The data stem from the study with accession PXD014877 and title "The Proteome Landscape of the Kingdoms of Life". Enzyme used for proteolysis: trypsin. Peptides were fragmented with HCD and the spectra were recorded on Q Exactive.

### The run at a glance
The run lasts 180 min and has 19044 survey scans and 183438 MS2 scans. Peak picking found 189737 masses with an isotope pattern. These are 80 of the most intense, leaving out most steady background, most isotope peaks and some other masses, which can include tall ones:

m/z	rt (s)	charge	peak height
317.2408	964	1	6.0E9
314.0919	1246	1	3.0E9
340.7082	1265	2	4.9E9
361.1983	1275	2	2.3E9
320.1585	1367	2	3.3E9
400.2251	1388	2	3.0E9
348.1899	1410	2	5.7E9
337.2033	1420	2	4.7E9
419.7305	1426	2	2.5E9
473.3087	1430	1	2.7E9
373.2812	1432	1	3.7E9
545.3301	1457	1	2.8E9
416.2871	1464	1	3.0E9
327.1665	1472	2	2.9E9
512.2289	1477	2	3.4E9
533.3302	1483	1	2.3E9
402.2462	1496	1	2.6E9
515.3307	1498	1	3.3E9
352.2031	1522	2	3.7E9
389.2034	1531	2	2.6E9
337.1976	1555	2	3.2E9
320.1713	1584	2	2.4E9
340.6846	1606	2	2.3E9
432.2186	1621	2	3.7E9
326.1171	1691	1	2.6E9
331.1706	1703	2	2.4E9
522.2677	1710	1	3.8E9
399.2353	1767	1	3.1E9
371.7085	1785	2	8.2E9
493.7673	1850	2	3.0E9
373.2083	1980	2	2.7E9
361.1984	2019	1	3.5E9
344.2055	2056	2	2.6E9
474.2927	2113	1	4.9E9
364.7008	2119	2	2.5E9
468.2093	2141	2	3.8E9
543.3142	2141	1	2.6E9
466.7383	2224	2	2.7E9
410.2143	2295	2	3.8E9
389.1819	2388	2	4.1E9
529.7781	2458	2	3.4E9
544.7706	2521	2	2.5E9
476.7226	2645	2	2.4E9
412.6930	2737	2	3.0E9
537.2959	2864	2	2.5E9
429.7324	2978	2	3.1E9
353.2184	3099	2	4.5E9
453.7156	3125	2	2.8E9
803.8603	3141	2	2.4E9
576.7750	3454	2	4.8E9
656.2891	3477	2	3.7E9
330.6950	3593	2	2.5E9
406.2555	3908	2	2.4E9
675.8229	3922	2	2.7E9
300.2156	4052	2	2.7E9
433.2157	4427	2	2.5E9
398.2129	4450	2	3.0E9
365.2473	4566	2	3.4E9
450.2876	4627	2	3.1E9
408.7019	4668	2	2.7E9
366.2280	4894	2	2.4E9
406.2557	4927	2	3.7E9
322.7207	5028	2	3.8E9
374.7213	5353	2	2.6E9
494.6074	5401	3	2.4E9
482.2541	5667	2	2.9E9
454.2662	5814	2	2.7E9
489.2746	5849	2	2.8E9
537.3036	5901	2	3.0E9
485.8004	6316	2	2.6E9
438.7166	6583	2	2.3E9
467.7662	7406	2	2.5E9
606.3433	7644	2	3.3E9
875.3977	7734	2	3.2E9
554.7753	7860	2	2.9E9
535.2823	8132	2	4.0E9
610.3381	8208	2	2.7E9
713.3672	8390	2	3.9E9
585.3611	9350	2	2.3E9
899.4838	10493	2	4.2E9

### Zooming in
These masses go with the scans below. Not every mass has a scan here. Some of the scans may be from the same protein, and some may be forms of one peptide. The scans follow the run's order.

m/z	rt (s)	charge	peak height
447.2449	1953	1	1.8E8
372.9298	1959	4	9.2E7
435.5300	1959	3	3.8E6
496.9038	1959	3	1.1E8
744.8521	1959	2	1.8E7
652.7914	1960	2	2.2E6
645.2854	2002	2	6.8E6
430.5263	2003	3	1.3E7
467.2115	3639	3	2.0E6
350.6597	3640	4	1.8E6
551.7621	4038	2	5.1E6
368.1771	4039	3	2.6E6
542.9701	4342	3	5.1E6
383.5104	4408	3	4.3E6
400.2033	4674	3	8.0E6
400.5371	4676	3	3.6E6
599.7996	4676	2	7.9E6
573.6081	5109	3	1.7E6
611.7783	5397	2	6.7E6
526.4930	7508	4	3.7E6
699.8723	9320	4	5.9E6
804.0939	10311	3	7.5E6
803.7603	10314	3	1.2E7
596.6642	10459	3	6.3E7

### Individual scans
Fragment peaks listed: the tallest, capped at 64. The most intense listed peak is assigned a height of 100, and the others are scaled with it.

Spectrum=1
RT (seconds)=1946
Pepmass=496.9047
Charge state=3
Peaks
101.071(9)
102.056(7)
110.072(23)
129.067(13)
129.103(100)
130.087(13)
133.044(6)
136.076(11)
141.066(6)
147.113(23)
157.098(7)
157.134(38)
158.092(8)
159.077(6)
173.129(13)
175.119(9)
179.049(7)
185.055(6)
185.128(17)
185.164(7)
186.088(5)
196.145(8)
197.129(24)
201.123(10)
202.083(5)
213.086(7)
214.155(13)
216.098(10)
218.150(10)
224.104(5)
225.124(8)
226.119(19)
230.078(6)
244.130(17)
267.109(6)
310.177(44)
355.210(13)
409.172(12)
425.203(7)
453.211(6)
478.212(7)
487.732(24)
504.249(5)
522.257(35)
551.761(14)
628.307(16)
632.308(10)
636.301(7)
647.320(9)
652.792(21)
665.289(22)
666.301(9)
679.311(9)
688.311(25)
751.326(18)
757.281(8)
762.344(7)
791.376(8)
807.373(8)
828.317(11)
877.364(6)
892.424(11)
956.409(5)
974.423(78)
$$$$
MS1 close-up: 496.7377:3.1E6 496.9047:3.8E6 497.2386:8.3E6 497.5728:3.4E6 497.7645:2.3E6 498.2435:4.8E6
Interpretation: LASDKPDDYEHAK
Match confidence: 0.99
Source protein: mRNA (guanine-N(7))-methyltransferase (RNMT, A0A8V0XB54)
Peak annotations:
- 102.056: immonium E
- 110.072: immonium H
- 129.103: y_1-H2O
- 130.087: y_1-NH3
- 136.076: immonium Y
- 147.113: y_1
- 157.134: a_2
- 185.128: b_2
- 201.123: y_2-NH3
- 218.150: y_2
- 355.210: y_3
- 551.761: y_9^2
- 647.320: y_5
- 652.792: y_11^2
- 679.311: y_12-H2O^2
- 688.311: y_12^2
- 757.281: int. PDDYEH
- 762.344: y_6
- 877.364: y_7
- 956.409: y_8-H2O
- 974.423: y_8

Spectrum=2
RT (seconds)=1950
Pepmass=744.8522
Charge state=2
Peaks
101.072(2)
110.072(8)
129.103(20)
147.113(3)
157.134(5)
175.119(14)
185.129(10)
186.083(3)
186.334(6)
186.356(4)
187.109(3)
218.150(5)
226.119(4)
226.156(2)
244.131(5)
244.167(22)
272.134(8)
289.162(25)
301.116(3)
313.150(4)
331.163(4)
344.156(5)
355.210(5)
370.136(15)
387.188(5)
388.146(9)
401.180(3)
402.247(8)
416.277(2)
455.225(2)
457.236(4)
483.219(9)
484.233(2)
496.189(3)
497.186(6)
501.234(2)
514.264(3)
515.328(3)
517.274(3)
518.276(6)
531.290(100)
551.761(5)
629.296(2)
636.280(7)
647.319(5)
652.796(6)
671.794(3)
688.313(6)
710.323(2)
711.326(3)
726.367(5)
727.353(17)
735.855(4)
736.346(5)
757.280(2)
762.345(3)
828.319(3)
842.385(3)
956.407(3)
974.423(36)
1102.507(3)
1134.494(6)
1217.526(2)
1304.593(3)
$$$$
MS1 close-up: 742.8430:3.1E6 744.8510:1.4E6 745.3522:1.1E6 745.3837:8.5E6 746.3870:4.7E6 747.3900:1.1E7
Same neutral mass as scan 1, at another charge and at about the same time. Recurring here: that scan's y_2, y_3, y_5, y_6, y_8, y_9^2, y_11^2 and y_12^2.
Interpretation: LASDKPDDYEHAK
Match confidence: 0.99
Source protein: mRNA (guanine-N(7))-methyltransferase (RNMT, A0A8V0XB54)
Peak annotations:
- 110.072: immonium H
- 129.103: y_1-H2O
- 147.113: y_1
- 157.134: a_2
- 185.129: b_2
- 218.150: y_2
- 244.167: a_3
- 313.150: int. SDK-H2O
- 331.163: int. SDK
- 355.210: y_3
- 387.188: b_4
- 551.761: y_9^2
- 629.296: y_5-H2O
- 636.280: b_11^2
- 647.319: y_5
- 652.796: y_11^2
- 671.794: b_12^2
- 688.313: y_12^2
- 710.323: b_7-NH3
- 727.353: b_7
- 735.855: precursor-H2O^2
- 736.346: precursor-NH3^2
- 757.280: int. PDDYEH
- 762.345: y_6
- 842.385: b_8
- 956.407: y_8-H2O
- 974.423: y_8
- 1102.507: y_9
- 1134.494: b_10
- 1217.526: y_10
- 1304.593: y_11

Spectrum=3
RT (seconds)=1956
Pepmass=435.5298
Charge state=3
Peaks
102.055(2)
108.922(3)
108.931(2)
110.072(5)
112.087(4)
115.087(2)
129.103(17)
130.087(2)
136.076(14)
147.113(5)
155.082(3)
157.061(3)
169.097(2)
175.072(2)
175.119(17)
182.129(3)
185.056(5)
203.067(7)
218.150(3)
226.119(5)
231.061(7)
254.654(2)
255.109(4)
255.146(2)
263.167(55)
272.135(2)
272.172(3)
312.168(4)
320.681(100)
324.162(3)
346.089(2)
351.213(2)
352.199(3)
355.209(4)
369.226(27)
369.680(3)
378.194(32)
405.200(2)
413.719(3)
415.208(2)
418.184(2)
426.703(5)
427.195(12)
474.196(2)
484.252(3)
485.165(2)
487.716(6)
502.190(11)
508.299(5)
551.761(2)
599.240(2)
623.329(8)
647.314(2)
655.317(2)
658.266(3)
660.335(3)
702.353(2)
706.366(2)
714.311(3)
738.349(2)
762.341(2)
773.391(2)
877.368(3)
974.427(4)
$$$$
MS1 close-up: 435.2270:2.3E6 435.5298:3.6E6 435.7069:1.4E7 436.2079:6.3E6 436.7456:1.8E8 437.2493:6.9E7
Relative to scan 2, the neutral mass is about 184.12 Da lighter. The two peak together, so the shorter may have broken off the longer in the ion source. Shared peaks include scan 2's y_1, y_2, y_3, y_5, y_6, y_8 and y_9^2. Shifted by that mass: scan 2's b_4 to 203.067 (b_2 here), b_8 to 658.266 (b_6 here).
Interpretation: SDKPDDYEHAK
Match confidence: 0.99
Source protein: mRNA (guanine-N(7))-methyltransferase (RNMT, A0A8V0XB54)
Peak annotations:
- 102.055: immonium E
- 110.072: immonium H
- 129.103: y_1-H2O
- 130.087: y_1-NH3
- 136.076: immonium Y
- 147.113: y_1
- 175.072: a_2
- 185.056: b_2-H2O
- 203.067: b_2
- 218.150: y_2
- 324.162: y_5^2
- 355.209: y_3
- 484.252: y_4
- 487.716: y_8^2
- 551.761: y_9^2
- 647.314: y_5
- 658.266: b_6
- 762.341: y_6
- 877.368: y_7
- 974.427: y_8

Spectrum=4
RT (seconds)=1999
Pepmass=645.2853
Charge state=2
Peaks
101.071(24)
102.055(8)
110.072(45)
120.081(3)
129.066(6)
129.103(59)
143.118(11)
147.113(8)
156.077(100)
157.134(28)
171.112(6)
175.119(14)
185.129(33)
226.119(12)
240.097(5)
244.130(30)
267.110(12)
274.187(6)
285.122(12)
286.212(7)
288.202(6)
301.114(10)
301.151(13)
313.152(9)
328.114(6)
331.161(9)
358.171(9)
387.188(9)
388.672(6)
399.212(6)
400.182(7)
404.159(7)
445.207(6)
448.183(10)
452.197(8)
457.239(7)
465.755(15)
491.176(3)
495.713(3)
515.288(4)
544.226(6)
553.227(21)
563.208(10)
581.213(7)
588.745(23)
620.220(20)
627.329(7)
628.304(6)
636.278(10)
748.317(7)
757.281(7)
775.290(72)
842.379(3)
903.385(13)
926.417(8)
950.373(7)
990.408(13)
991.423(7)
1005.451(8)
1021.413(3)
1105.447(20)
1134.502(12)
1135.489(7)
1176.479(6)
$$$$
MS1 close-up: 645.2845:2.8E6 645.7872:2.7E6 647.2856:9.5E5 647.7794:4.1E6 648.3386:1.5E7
Against scan 2, this peptide measures about 199.13 Da lighter. The peaks in common include scan 2's b_2, b_4 and b_10. Moved by the same mass: that scan's y_3 to 156.077 (y_1 here), y_5 to 448.183 (y_3 here), y_6 to 563.208 (y_4 here), y_8 to 775.290 (y_6 here), y_9 to 903.385 (y_7 here).
Interpretation: LASDKPDDYEH
Match confidence: 0.98
Source protein: mRNA (guanine-N(7))-methyltransferase (RNMT, A0A8V0XB54)
Peak annotations:
- 102.055: immonium E
- 110.072: immonium H
- 156.077: y_1
- 157.134: a_2
- 185.129: b_2
- 244.130: int. DK
- 267.110: y_2-H2O
- 285.122: y_2
- 313.152: int. SDK-H2O
- 328.114: int. PDD
- 331.161: int. SDK
- 387.188: b_4
- 448.183: y_3
- 452.197: y_7^2
- 491.176: int. PDDY
- 515.288: b_5
- 544.226: y_9-H2O^2
- 553.227: y_9^2
- 563.208: y_4
- 588.745: y_10^2
- 620.220: int. PDDYE
- 636.278: precursor-H2O^2
- 757.281: y_6-H2O
- 775.290: y_6
- 903.385: y_7
- 1005.451: b_9
- 1105.447: y_9
- 1134.502: b_10
- 1176.479: y_10

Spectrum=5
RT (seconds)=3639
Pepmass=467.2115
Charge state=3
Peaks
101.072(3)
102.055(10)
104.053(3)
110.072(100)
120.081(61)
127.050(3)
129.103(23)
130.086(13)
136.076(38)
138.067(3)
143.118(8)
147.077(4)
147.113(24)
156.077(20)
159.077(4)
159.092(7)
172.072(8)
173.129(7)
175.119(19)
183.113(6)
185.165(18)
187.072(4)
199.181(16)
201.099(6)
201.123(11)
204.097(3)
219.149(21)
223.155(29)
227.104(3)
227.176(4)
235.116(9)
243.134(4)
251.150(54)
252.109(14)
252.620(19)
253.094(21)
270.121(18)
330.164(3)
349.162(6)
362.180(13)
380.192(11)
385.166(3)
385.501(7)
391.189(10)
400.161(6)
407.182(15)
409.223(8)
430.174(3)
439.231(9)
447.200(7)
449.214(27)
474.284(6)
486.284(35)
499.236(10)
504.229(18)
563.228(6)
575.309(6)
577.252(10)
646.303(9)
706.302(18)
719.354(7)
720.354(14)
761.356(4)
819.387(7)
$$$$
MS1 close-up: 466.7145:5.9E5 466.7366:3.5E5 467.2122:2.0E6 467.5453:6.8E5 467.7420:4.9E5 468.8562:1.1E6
Interpretation: FVHDFYSPHNH
Match confidence: 0.99
Source protein: Poly(ADP-ribose) polymerase family member 12 (PARP12, A0A8V0YBW0)
Peak annotations:
- 110.072: immonium H
- 120.081: immonium F
- 127.050: y_2-NH3^2
- 136.076: immonium Y
- 138.067: y_1-H2O
- 156.077: y_1
- 204.097: y_3^2
- 219.149: a_2
- 252.109: y_2-H2O
- 252.620: y_4^2
- 253.094: y_2-NH3
- 270.121: y_2
- 349.162: int. PHN
- 385.166: y_9^3
- 400.161: int. HDF
- 407.182: y_3
- 499.236: b_4
- 504.229: y_4
- 563.228: int. HDFY
- 577.252: y_9^2
- 646.303: b_5

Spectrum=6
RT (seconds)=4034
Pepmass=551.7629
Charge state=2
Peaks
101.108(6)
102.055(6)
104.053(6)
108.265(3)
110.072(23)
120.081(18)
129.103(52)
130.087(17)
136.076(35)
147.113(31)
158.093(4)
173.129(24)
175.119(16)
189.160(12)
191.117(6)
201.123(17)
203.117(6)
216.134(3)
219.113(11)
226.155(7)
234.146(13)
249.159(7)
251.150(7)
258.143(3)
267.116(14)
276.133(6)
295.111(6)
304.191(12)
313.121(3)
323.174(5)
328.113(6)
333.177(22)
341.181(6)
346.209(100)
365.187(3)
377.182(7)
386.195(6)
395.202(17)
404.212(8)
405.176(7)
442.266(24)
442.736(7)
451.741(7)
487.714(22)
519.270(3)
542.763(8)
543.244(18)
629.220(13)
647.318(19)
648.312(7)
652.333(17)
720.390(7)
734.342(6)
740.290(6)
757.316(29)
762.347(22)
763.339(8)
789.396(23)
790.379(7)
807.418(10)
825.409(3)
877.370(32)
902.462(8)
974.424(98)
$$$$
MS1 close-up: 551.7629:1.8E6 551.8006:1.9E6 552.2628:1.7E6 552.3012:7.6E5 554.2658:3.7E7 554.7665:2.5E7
Against scan 3, this peptide measures about 202.06 Da lighter. Recurring here: that scan's y_1, y_5, y_6, y_7, y_8 and y_8^2.
Interpretation: KPDDYEHAK
Match confidence: 0.99
Source protein: mRNA (guanine-N(7))-methyltransferase (RNMT, A0A8V0XB54)
Peak annotations:
- 101.108: a_1
- 102.055: immonium E
- 110.072: immonium H
- 129.103: y_1-H2O
- 130.087: y_1-NH3
- 136.076: immonium Y
- 147.113: y_1
- 201.123: y_2-NH3
- 226.155: b_2
- 323.174: b_3-H2O
- 328.113: int. PDD
- 341.181: b_3
- 487.714: y_8^2
- 542.763: precursor-H2O^2
- 543.244: precursor-NH3^2
- 647.318: y_5
- 762.347: y_6
- 877.370: y_7
- 974.424: y_8

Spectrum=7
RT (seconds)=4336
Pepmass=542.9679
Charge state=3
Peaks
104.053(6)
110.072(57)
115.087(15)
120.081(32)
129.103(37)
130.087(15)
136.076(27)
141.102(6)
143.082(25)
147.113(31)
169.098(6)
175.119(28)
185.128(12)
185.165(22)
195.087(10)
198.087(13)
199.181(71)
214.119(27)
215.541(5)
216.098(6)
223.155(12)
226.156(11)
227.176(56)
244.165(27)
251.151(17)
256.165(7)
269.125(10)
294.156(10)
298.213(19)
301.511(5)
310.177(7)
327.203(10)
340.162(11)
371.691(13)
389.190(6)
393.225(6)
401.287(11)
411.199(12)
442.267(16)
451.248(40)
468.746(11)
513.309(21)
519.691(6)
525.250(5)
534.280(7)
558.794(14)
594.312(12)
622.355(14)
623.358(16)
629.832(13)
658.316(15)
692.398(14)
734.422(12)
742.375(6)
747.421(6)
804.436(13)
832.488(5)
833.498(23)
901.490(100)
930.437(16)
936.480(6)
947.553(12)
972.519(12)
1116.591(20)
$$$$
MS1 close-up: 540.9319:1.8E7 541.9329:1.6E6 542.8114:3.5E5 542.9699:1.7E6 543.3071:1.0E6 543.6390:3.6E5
Interpretation: LLAAAAGSAPGPHPTAPK
Match confidence: 0.99
Source protein: RecQ-like DNA helicase BLM (BLM, Q9I920)
Peak annotations:
- 110.072: immonium H
- 115.087: int. AA-CO
- 129.103: y_1-H2O
- 130.087: y_1-NH3
- 141.102: int. AP-CO
- 143.082: int. AA
- 147.113: y_1
- 169.098: int. AP
- 185.128: int. LA
- 198.087: int. AGS-H2O
- 199.181: a_2
- 214.119: int. AAA
- 216.098: int. AGS
- 226.156: y_2-H2O
- 227.176: b_2
- 244.165: y_2
- 256.165: int. LAA
- 298.213: b_3
- 327.203: int. LAAA
- 451.248: y_9^2
- 513.309: y_5
- 558.794: y_12^2
- 594.312: y_13^2
- 629.832: y_14^2
- 747.421: y_7
- 804.436: y_8
- 901.490: y_9
- 972.519: y_10
- 1116.591: y_12

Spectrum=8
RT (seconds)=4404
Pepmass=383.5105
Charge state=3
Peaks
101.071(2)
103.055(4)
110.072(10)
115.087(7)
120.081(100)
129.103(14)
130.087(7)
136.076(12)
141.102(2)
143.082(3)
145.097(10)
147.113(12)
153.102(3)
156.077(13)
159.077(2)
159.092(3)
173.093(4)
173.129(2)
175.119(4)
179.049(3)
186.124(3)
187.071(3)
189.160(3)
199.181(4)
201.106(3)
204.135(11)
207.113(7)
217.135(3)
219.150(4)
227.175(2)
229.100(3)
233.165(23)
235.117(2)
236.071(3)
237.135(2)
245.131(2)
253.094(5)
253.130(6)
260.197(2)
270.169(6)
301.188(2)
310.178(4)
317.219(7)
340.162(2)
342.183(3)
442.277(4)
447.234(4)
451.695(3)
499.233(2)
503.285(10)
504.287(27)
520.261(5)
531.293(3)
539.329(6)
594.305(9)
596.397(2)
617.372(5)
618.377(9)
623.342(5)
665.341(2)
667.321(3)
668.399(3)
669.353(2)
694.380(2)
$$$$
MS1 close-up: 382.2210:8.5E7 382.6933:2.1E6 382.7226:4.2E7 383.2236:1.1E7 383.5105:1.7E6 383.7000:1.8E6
Compared with scan 5, the neutral mass is about 251.10 Da lighter. The peaks in common include scan 5's b_4 and y_1. Shifted by that mass, divided by the ion's charge: that scan's y_4 to 253.130 (y_2 here), y_9^2 to 451.695 (y_7^2 here).
Interpretation: FVHDFYSPH
Match confidence: 0.70
Source protein: Poly(ADP-ribose) polymerase family member 12 (PARP12, A0A8V0YBW0), if the peptide is right
Peak annotations:
- 110.072: immonium H
- 120.081: immonium F
- 136.076: immonium Y
- 156.077: y_1
- 219.150: a_2
- 253.130: y_2
- 340.162: y_3
- 451.695: y_7^2
- 499.233: b_4

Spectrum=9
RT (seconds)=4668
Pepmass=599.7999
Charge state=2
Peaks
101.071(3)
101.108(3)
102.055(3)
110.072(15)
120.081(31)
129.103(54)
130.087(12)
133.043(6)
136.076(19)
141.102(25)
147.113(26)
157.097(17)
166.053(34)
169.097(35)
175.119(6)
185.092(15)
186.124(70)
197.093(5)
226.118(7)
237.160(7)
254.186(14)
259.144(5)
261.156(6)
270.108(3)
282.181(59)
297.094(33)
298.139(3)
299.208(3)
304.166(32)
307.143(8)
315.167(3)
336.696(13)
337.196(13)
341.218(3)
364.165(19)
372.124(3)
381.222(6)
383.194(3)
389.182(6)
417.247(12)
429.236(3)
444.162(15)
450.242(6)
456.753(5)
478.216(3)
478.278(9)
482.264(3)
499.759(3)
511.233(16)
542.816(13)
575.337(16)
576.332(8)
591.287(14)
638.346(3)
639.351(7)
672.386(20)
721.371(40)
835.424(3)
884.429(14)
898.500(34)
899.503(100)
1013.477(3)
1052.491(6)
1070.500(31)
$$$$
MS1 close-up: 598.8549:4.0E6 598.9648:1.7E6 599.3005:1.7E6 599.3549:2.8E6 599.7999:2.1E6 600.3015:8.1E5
Interpretation: KGEYPLFGC(+57.02)K
Match confidence: 0.99
Source protein: mRNA (guanine-N(7))-methyltransferase (RNMT, A0A8V0XB54)
Peak annotations:
- 101.108: a_1
- 102.055: immonium E
- 120.081: immonium F
- 129.103: y_1-H2O
- 130.087: y_1-NH3
- 133.043: immonium C(cam)
- 136.076: immonium Y
- 147.113: y_1
- 169.097: b_2-NH3
- 186.124: b_2
- 298.139: b_3-NH3
- 307.143: y_2
- 315.167: b_3
- 364.165: y_3
- 511.233: y_4
- 591.287: precursor-NH3^2
- 721.371: y_6
- 884.429: y_7
- 1013.477: y_8
- 1052.491: b_9
- 1070.500: y_9

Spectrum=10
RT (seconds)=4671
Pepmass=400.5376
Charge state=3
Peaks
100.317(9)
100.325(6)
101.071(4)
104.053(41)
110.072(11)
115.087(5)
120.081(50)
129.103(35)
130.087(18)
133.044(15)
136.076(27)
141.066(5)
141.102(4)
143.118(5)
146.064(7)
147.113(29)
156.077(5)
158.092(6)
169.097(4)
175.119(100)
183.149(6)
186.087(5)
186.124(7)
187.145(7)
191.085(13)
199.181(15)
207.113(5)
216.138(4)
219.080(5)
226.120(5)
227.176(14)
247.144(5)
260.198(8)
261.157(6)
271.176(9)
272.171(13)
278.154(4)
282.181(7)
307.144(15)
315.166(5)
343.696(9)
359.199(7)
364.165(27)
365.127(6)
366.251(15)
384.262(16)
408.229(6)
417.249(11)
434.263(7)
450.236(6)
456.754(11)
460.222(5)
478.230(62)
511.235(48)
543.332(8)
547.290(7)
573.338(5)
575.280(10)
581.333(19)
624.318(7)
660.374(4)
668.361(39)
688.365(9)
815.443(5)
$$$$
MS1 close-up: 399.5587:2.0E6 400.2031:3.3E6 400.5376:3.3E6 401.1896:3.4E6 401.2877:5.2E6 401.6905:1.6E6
Interpretation: KGEYPLFGC(+57.02)K via the M+1 peak
Match confidence: 0.99
Source protein: mRNA (guanine-N(7))-methyltransferase (RNMT, A0A8V0XB54)
Peak annotations:
- 120.081: immonium F
- 129.103: y_1-H2O
- 130.087: y_1-NH3
- 133.044: immonium C(cam)
- 136.076: immonium Y
- 147.113: y_1
- 169.097: b_2-NH3
- 186.124: b_2
- 307.144: y_2
- 315.166: b_3
- 364.165: y_3
- 365.127: int. FGC(+57.02)
- 450.236: a_4
- 460.222: b_4-H2O
- 478.230: b_4
- 511.235: y_4
- 547.290: a_5
- 575.280: b_5
- 624.318: y_5
- 660.374: a_6
- 688.365: b_6

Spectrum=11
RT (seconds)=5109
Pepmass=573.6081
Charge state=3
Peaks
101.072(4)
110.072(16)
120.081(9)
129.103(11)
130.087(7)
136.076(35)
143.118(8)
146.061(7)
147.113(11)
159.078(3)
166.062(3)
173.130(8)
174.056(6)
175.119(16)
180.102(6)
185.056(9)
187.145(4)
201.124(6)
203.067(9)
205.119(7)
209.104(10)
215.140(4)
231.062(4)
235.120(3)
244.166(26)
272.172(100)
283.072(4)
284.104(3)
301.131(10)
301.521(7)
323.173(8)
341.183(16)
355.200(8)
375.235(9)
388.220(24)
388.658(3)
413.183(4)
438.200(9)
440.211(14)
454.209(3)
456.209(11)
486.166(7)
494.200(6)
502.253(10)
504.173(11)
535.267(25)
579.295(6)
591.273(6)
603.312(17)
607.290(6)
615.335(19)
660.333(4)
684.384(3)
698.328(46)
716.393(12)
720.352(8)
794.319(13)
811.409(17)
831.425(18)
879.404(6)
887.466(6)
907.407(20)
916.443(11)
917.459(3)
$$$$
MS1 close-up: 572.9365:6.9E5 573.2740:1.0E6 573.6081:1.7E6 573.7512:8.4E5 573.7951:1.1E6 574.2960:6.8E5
Interpretation: YHPHDSGIIYC(+57.02)LSR via the M+1 peak
Match confidence: 0.98
Source protein: RecQ-like DNA helicase BLM (BLM, Q9I920)
Peak annotations:
- 110.072: immonium H
- 136.076: immonium Y
- 175.119: y_1
- 301.131: b_2
- 375.235: y_3
- 388.658: b_7-H2O^2
- 454.209: b_8^2
- 494.200: int. PHDSG
- 535.267: y_4
- 698.328: y_5
- 794.319: b_7
- 811.409: y_6
- 907.407: b_8

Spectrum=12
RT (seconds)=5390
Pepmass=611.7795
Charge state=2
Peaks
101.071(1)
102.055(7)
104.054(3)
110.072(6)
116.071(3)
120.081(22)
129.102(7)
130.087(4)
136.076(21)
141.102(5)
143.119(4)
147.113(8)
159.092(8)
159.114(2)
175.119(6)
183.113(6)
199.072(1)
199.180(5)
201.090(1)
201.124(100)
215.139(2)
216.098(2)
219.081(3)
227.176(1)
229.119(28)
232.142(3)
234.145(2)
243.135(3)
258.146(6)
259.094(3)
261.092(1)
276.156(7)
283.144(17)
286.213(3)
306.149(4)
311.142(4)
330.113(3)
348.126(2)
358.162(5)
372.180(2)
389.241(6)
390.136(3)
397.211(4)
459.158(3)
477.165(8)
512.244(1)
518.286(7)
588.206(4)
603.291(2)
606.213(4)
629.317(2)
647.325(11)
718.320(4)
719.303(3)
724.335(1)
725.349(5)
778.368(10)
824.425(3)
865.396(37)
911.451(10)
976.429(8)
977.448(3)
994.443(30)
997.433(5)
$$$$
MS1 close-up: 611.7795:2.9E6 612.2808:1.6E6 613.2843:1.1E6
Interpretation: DLESMEEIEK
Match confidence: 0.99
Source protein: Poly(ADP-ribose) polymerase family member 12 (PARP12, A0A8V0YBW0)
Peak annotations:
- 102.055: immonium E
- 104.054: immonium M
- 129.102: y_1-H2O
- 130.087: y_1-NH3
- 147.113: y_1
- 201.124: a_2
- 215.139: int. LE-CO
- 219.081: int. SM
- 229.119: b_2
- 243.135: int. LE
- 258.146: y_2-H2O
- 259.094: int. EE
- 261.092: int. ME
- 276.156: y_2
- 330.113: int. ESM-H2O
- 348.126: int. ESM
- 358.162: b_3
- 372.180: int. EEI
- 389.241: y_3
- 390.136: int. MEE
- 477.165: int. ESME
- 518.286: y_4
- 629.317: y_5-H2O
- 647.325: y_5
- 778.368: y_6
- 865.396: y_7
- 976.429: y_8-H2O
- 994.443: y_8

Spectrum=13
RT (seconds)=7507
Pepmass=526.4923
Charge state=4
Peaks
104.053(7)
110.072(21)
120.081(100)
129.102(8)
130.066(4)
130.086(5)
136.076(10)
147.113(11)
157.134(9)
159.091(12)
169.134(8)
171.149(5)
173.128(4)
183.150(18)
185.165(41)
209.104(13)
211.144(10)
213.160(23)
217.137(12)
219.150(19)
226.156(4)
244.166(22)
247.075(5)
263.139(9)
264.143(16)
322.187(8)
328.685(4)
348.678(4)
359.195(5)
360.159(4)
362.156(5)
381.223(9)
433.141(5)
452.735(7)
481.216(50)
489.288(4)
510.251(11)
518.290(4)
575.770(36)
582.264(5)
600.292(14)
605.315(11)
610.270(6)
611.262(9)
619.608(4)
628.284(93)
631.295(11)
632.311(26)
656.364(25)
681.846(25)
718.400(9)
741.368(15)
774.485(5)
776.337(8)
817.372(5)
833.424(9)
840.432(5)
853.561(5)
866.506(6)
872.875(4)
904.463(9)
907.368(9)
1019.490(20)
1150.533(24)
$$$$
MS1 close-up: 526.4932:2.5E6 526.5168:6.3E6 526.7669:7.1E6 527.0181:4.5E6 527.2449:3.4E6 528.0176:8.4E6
Interpretation: FVIDEAHC(+57.02)VSQWGHDFR
Match confidence: 0.90
Source protein: RecQ-like DNA helicase BLM (BLM, Q9I920) (or a close relative)
Peak annotations:
- 110.072: immonium H
- 120.081: immonium F
- 159.091: immonium W
- 219.150: a_2
- 322.187: y_2
- 619.608: y_15^3
- 631.295: y_5
- 817.372: y_6

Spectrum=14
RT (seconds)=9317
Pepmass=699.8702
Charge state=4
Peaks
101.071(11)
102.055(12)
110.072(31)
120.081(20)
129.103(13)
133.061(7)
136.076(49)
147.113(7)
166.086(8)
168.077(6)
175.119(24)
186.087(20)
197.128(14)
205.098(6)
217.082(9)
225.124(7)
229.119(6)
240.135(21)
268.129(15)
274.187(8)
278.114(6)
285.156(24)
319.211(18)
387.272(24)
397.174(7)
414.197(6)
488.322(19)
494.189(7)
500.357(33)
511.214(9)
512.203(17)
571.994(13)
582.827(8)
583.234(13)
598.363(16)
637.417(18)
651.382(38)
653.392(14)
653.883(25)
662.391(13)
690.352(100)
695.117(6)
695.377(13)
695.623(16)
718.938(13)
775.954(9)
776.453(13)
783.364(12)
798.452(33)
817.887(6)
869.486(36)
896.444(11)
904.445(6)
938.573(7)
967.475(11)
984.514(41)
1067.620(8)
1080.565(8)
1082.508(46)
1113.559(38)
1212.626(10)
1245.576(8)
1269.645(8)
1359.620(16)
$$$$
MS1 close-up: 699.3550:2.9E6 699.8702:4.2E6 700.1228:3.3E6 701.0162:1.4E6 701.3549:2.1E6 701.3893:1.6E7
Interpretation: QPEDGRTLADYNIQKESTLHLVLR
Match confidence: 0.90
Peak annotations:
- 101.071: a_1
- 102.055: immonium E
- 110.072: immonium H
- 136.076: immonium Y
- 175.119: y_1
- 319.211: y_5^2
- 387.272: y_3
- 500.357: y_4
- 571.994: y_14^3
- 598.363: y_10^2
- 637.417: y_5
- 653.392: y_11-H2O^2
- 653.883: y_11-NH3^2
- 662.391: y_11^2
- 695.377: precursor-H2O^4
- 695.623: precursor-NH3^4
- 718.938: y_12^2
- 775.954: y_13^2
- 776.453: y_13^2+i
- 938.573: y_8
- 1067.620: y_9

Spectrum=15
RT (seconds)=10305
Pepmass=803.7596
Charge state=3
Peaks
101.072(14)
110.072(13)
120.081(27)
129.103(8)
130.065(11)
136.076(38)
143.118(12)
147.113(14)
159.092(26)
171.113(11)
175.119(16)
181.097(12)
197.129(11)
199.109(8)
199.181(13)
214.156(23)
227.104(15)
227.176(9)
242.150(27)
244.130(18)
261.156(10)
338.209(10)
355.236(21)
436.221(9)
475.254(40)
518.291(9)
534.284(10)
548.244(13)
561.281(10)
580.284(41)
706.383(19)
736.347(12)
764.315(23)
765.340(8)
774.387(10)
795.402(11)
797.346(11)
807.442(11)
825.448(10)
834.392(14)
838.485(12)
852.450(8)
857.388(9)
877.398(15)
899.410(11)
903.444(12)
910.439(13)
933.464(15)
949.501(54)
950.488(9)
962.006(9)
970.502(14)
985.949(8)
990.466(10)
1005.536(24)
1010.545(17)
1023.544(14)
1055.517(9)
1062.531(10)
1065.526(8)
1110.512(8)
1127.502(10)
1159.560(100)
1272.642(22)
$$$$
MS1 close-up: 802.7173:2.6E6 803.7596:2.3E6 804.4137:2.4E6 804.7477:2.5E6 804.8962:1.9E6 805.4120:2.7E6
Interpretation: QLLLQNDPTLLPEVC(+57.02)LHYNK via the M+1 peak
Match confidence: 0.99
Source protein: Poly(ADP-ribose) polymerase family member 12 (PARP12, A0A8V0YBW0)
Peak annotations:
- 101.072: a_1
- 110.072: immonium H
- 129.103: y_1-H2O
- 136.076: immonium Y
- 147.113: y_1
- 171.113: int. PT-CO
- 181.097: int. PT-H2O
- 199.109: int. PT
- 199.181: int. LL-CO
- 214.156: a_2
- 227.104: int. PE
- 227.176: int. LL
- 242.150: b_2
- 244.130: y_2-NH3
- 261.156: y_2
- 338.209: b_3-NH3
- 355.236: b_3
- 561.281: y_4
- 580.284: y_9^2
- 736.347: int. PEVC(+57.02)LH
- 807.442: b_7-H2O
- 825.448: b_7
- 834.392: y_6
- 933.464: y_7
- 1005.536: b_9-H2O
- 1023.544: b_9
- 1159.560: y_9
- 1272.642: y_10

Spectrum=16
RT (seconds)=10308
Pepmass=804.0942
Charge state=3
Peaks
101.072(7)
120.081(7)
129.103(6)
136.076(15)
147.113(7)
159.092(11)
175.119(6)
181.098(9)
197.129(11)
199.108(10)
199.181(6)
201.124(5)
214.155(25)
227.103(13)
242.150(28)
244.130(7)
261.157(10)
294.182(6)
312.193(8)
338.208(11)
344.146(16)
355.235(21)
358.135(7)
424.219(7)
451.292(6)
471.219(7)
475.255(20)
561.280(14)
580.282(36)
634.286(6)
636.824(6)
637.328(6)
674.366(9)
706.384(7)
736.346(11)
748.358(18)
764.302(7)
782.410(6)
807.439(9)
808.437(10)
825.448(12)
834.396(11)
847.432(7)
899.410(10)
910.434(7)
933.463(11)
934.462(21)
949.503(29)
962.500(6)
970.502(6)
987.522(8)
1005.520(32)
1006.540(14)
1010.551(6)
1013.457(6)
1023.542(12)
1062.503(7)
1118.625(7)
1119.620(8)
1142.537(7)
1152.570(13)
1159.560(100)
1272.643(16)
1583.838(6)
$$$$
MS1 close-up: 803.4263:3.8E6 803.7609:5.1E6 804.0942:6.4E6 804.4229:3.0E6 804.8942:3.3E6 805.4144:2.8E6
Interpretation: QLLLQNDPTLLPEVC(+57.02)LHYNK via the M+2 peak
Match confidence: 0.99
Source protein: Poly(ADP-ribose) polymerase family member 12 (PARP12, A0A8V0YBW0)
Peak annotations:
- 101.072: a_1
- 129.103: y_1-H2O
- 136.076: immonium Y
- 147.113: y_1
- 181.098: int. PT-H2O
- 199.108: int. PT
- 214.155: a_2
- 227.103: int. PE
- 242.150: b_2
- 244.130: y_2-NH3
- 261.157: y_2
- 294.182: int. PTL-H2O
- 312.193: int. PTL
- 338.208: b_3-NH3
- 355.235: b_3
- 358.135: int. QND
- 424.219: y_3
- 451.292: b_4-NH3
- 471.219: int. LQND
- 561.280: y_4
- 580.282: y_9^2
- 636.824: y_10^2
- 637.328: y_10^2+i
- 674.366: y_5
- 736.346: int. PEVC(+57.02)LH
- 807.439: b_7-H2O
- 808.437: b_7-H2O+i
- 825.448: b_7
- 834.396: y_6
- 933.463: y_7
- 934.462: y_7+i
- 1023.542: b_9
- 1062.503: y_8
- 1118.625: b_10-H2O
- 1119.620: b_10-H2O+i
- 1142.537: y_9-NH3
- 1159.560: y_9
- 1272.643: y_10
- 1583.838: y_13

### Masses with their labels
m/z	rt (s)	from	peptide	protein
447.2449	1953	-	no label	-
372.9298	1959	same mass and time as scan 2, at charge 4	LASDKPDDYEHAK	RNMT
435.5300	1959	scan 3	SDKPDDYEHAK	RNMT
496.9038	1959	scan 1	LASDKPDDYEHAK	RNMT
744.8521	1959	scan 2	LASDKPDDYEHAK	RNMT
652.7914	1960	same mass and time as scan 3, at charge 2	SDKPDDYEHAK	RNMT
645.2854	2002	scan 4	LASDKPDDYEH	RNMT
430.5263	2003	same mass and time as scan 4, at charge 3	LASDKPDDYEH	RNMT
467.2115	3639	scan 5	FVHDFYSPHNH	PARP12
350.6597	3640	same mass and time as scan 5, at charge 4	FVHDFYSPHNH	PARP12
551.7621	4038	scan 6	KPDDYEHAK	RNMT
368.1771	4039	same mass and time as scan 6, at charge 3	KPDDYEHAK	RNMT
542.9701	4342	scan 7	LLAAAAGSAPGPHPTAPK	BLM
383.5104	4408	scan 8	FVHDFYSPH (uncertain)	PARP12, if the peptide is right
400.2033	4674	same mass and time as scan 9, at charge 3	KGEYPLFGC(+57.02)K	RNMT
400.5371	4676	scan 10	KGEYPLFGC(+57.02)K via the M+1 peak	RNMT
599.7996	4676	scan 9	KGEYPLFGC(+57.02)K	RNMT
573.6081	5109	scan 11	YHPHDSGIIYC(+57.02)LSR via the M+1 peak	BLM
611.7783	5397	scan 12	DLESMEEIEK	PARP12
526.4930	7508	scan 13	FVIDEAHC(+57.02)VSQWGHDFR	BLM (or a close relative)
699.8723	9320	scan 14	QPEDGRTLADYNIQKESTLHLVLR	-
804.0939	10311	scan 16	QLLLQNDPTLLPEVC(+57.02)LHYNK via the M+2 peak	PARP12
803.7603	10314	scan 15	QLLLQNDPTLLPEVC(+57.02)LHYNK via the M+1 peak	PARP12
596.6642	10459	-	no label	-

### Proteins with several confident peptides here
- Scans 1, 2, 3, 4, 6, 9 and 10: 5 peptides of mRNA (guanine-N(7))-methyltransferase (RNMT, A0A8V0XB54). These scans cover residues 102-111 and 183-195 of its 230 residues.
- Scans 5, 12, 15 and 16: 3 peptides of Poly(ADP-ribose) polymerase family member 12 (PARP12, A0A8V0YBW0). These scans cover residues 119-129, 148-167 and 314-323 of its 680 residues. Scan 8 may belong here too.
- Scans 7, 11 and 13: 3 peptides of RecQ-like DNA helicase BLM (BLM, Q9I920). These scans cover residues 375-392, 563-579 and 656-669 of its 1183 residues. 1 of the peptides could also come from a close relative.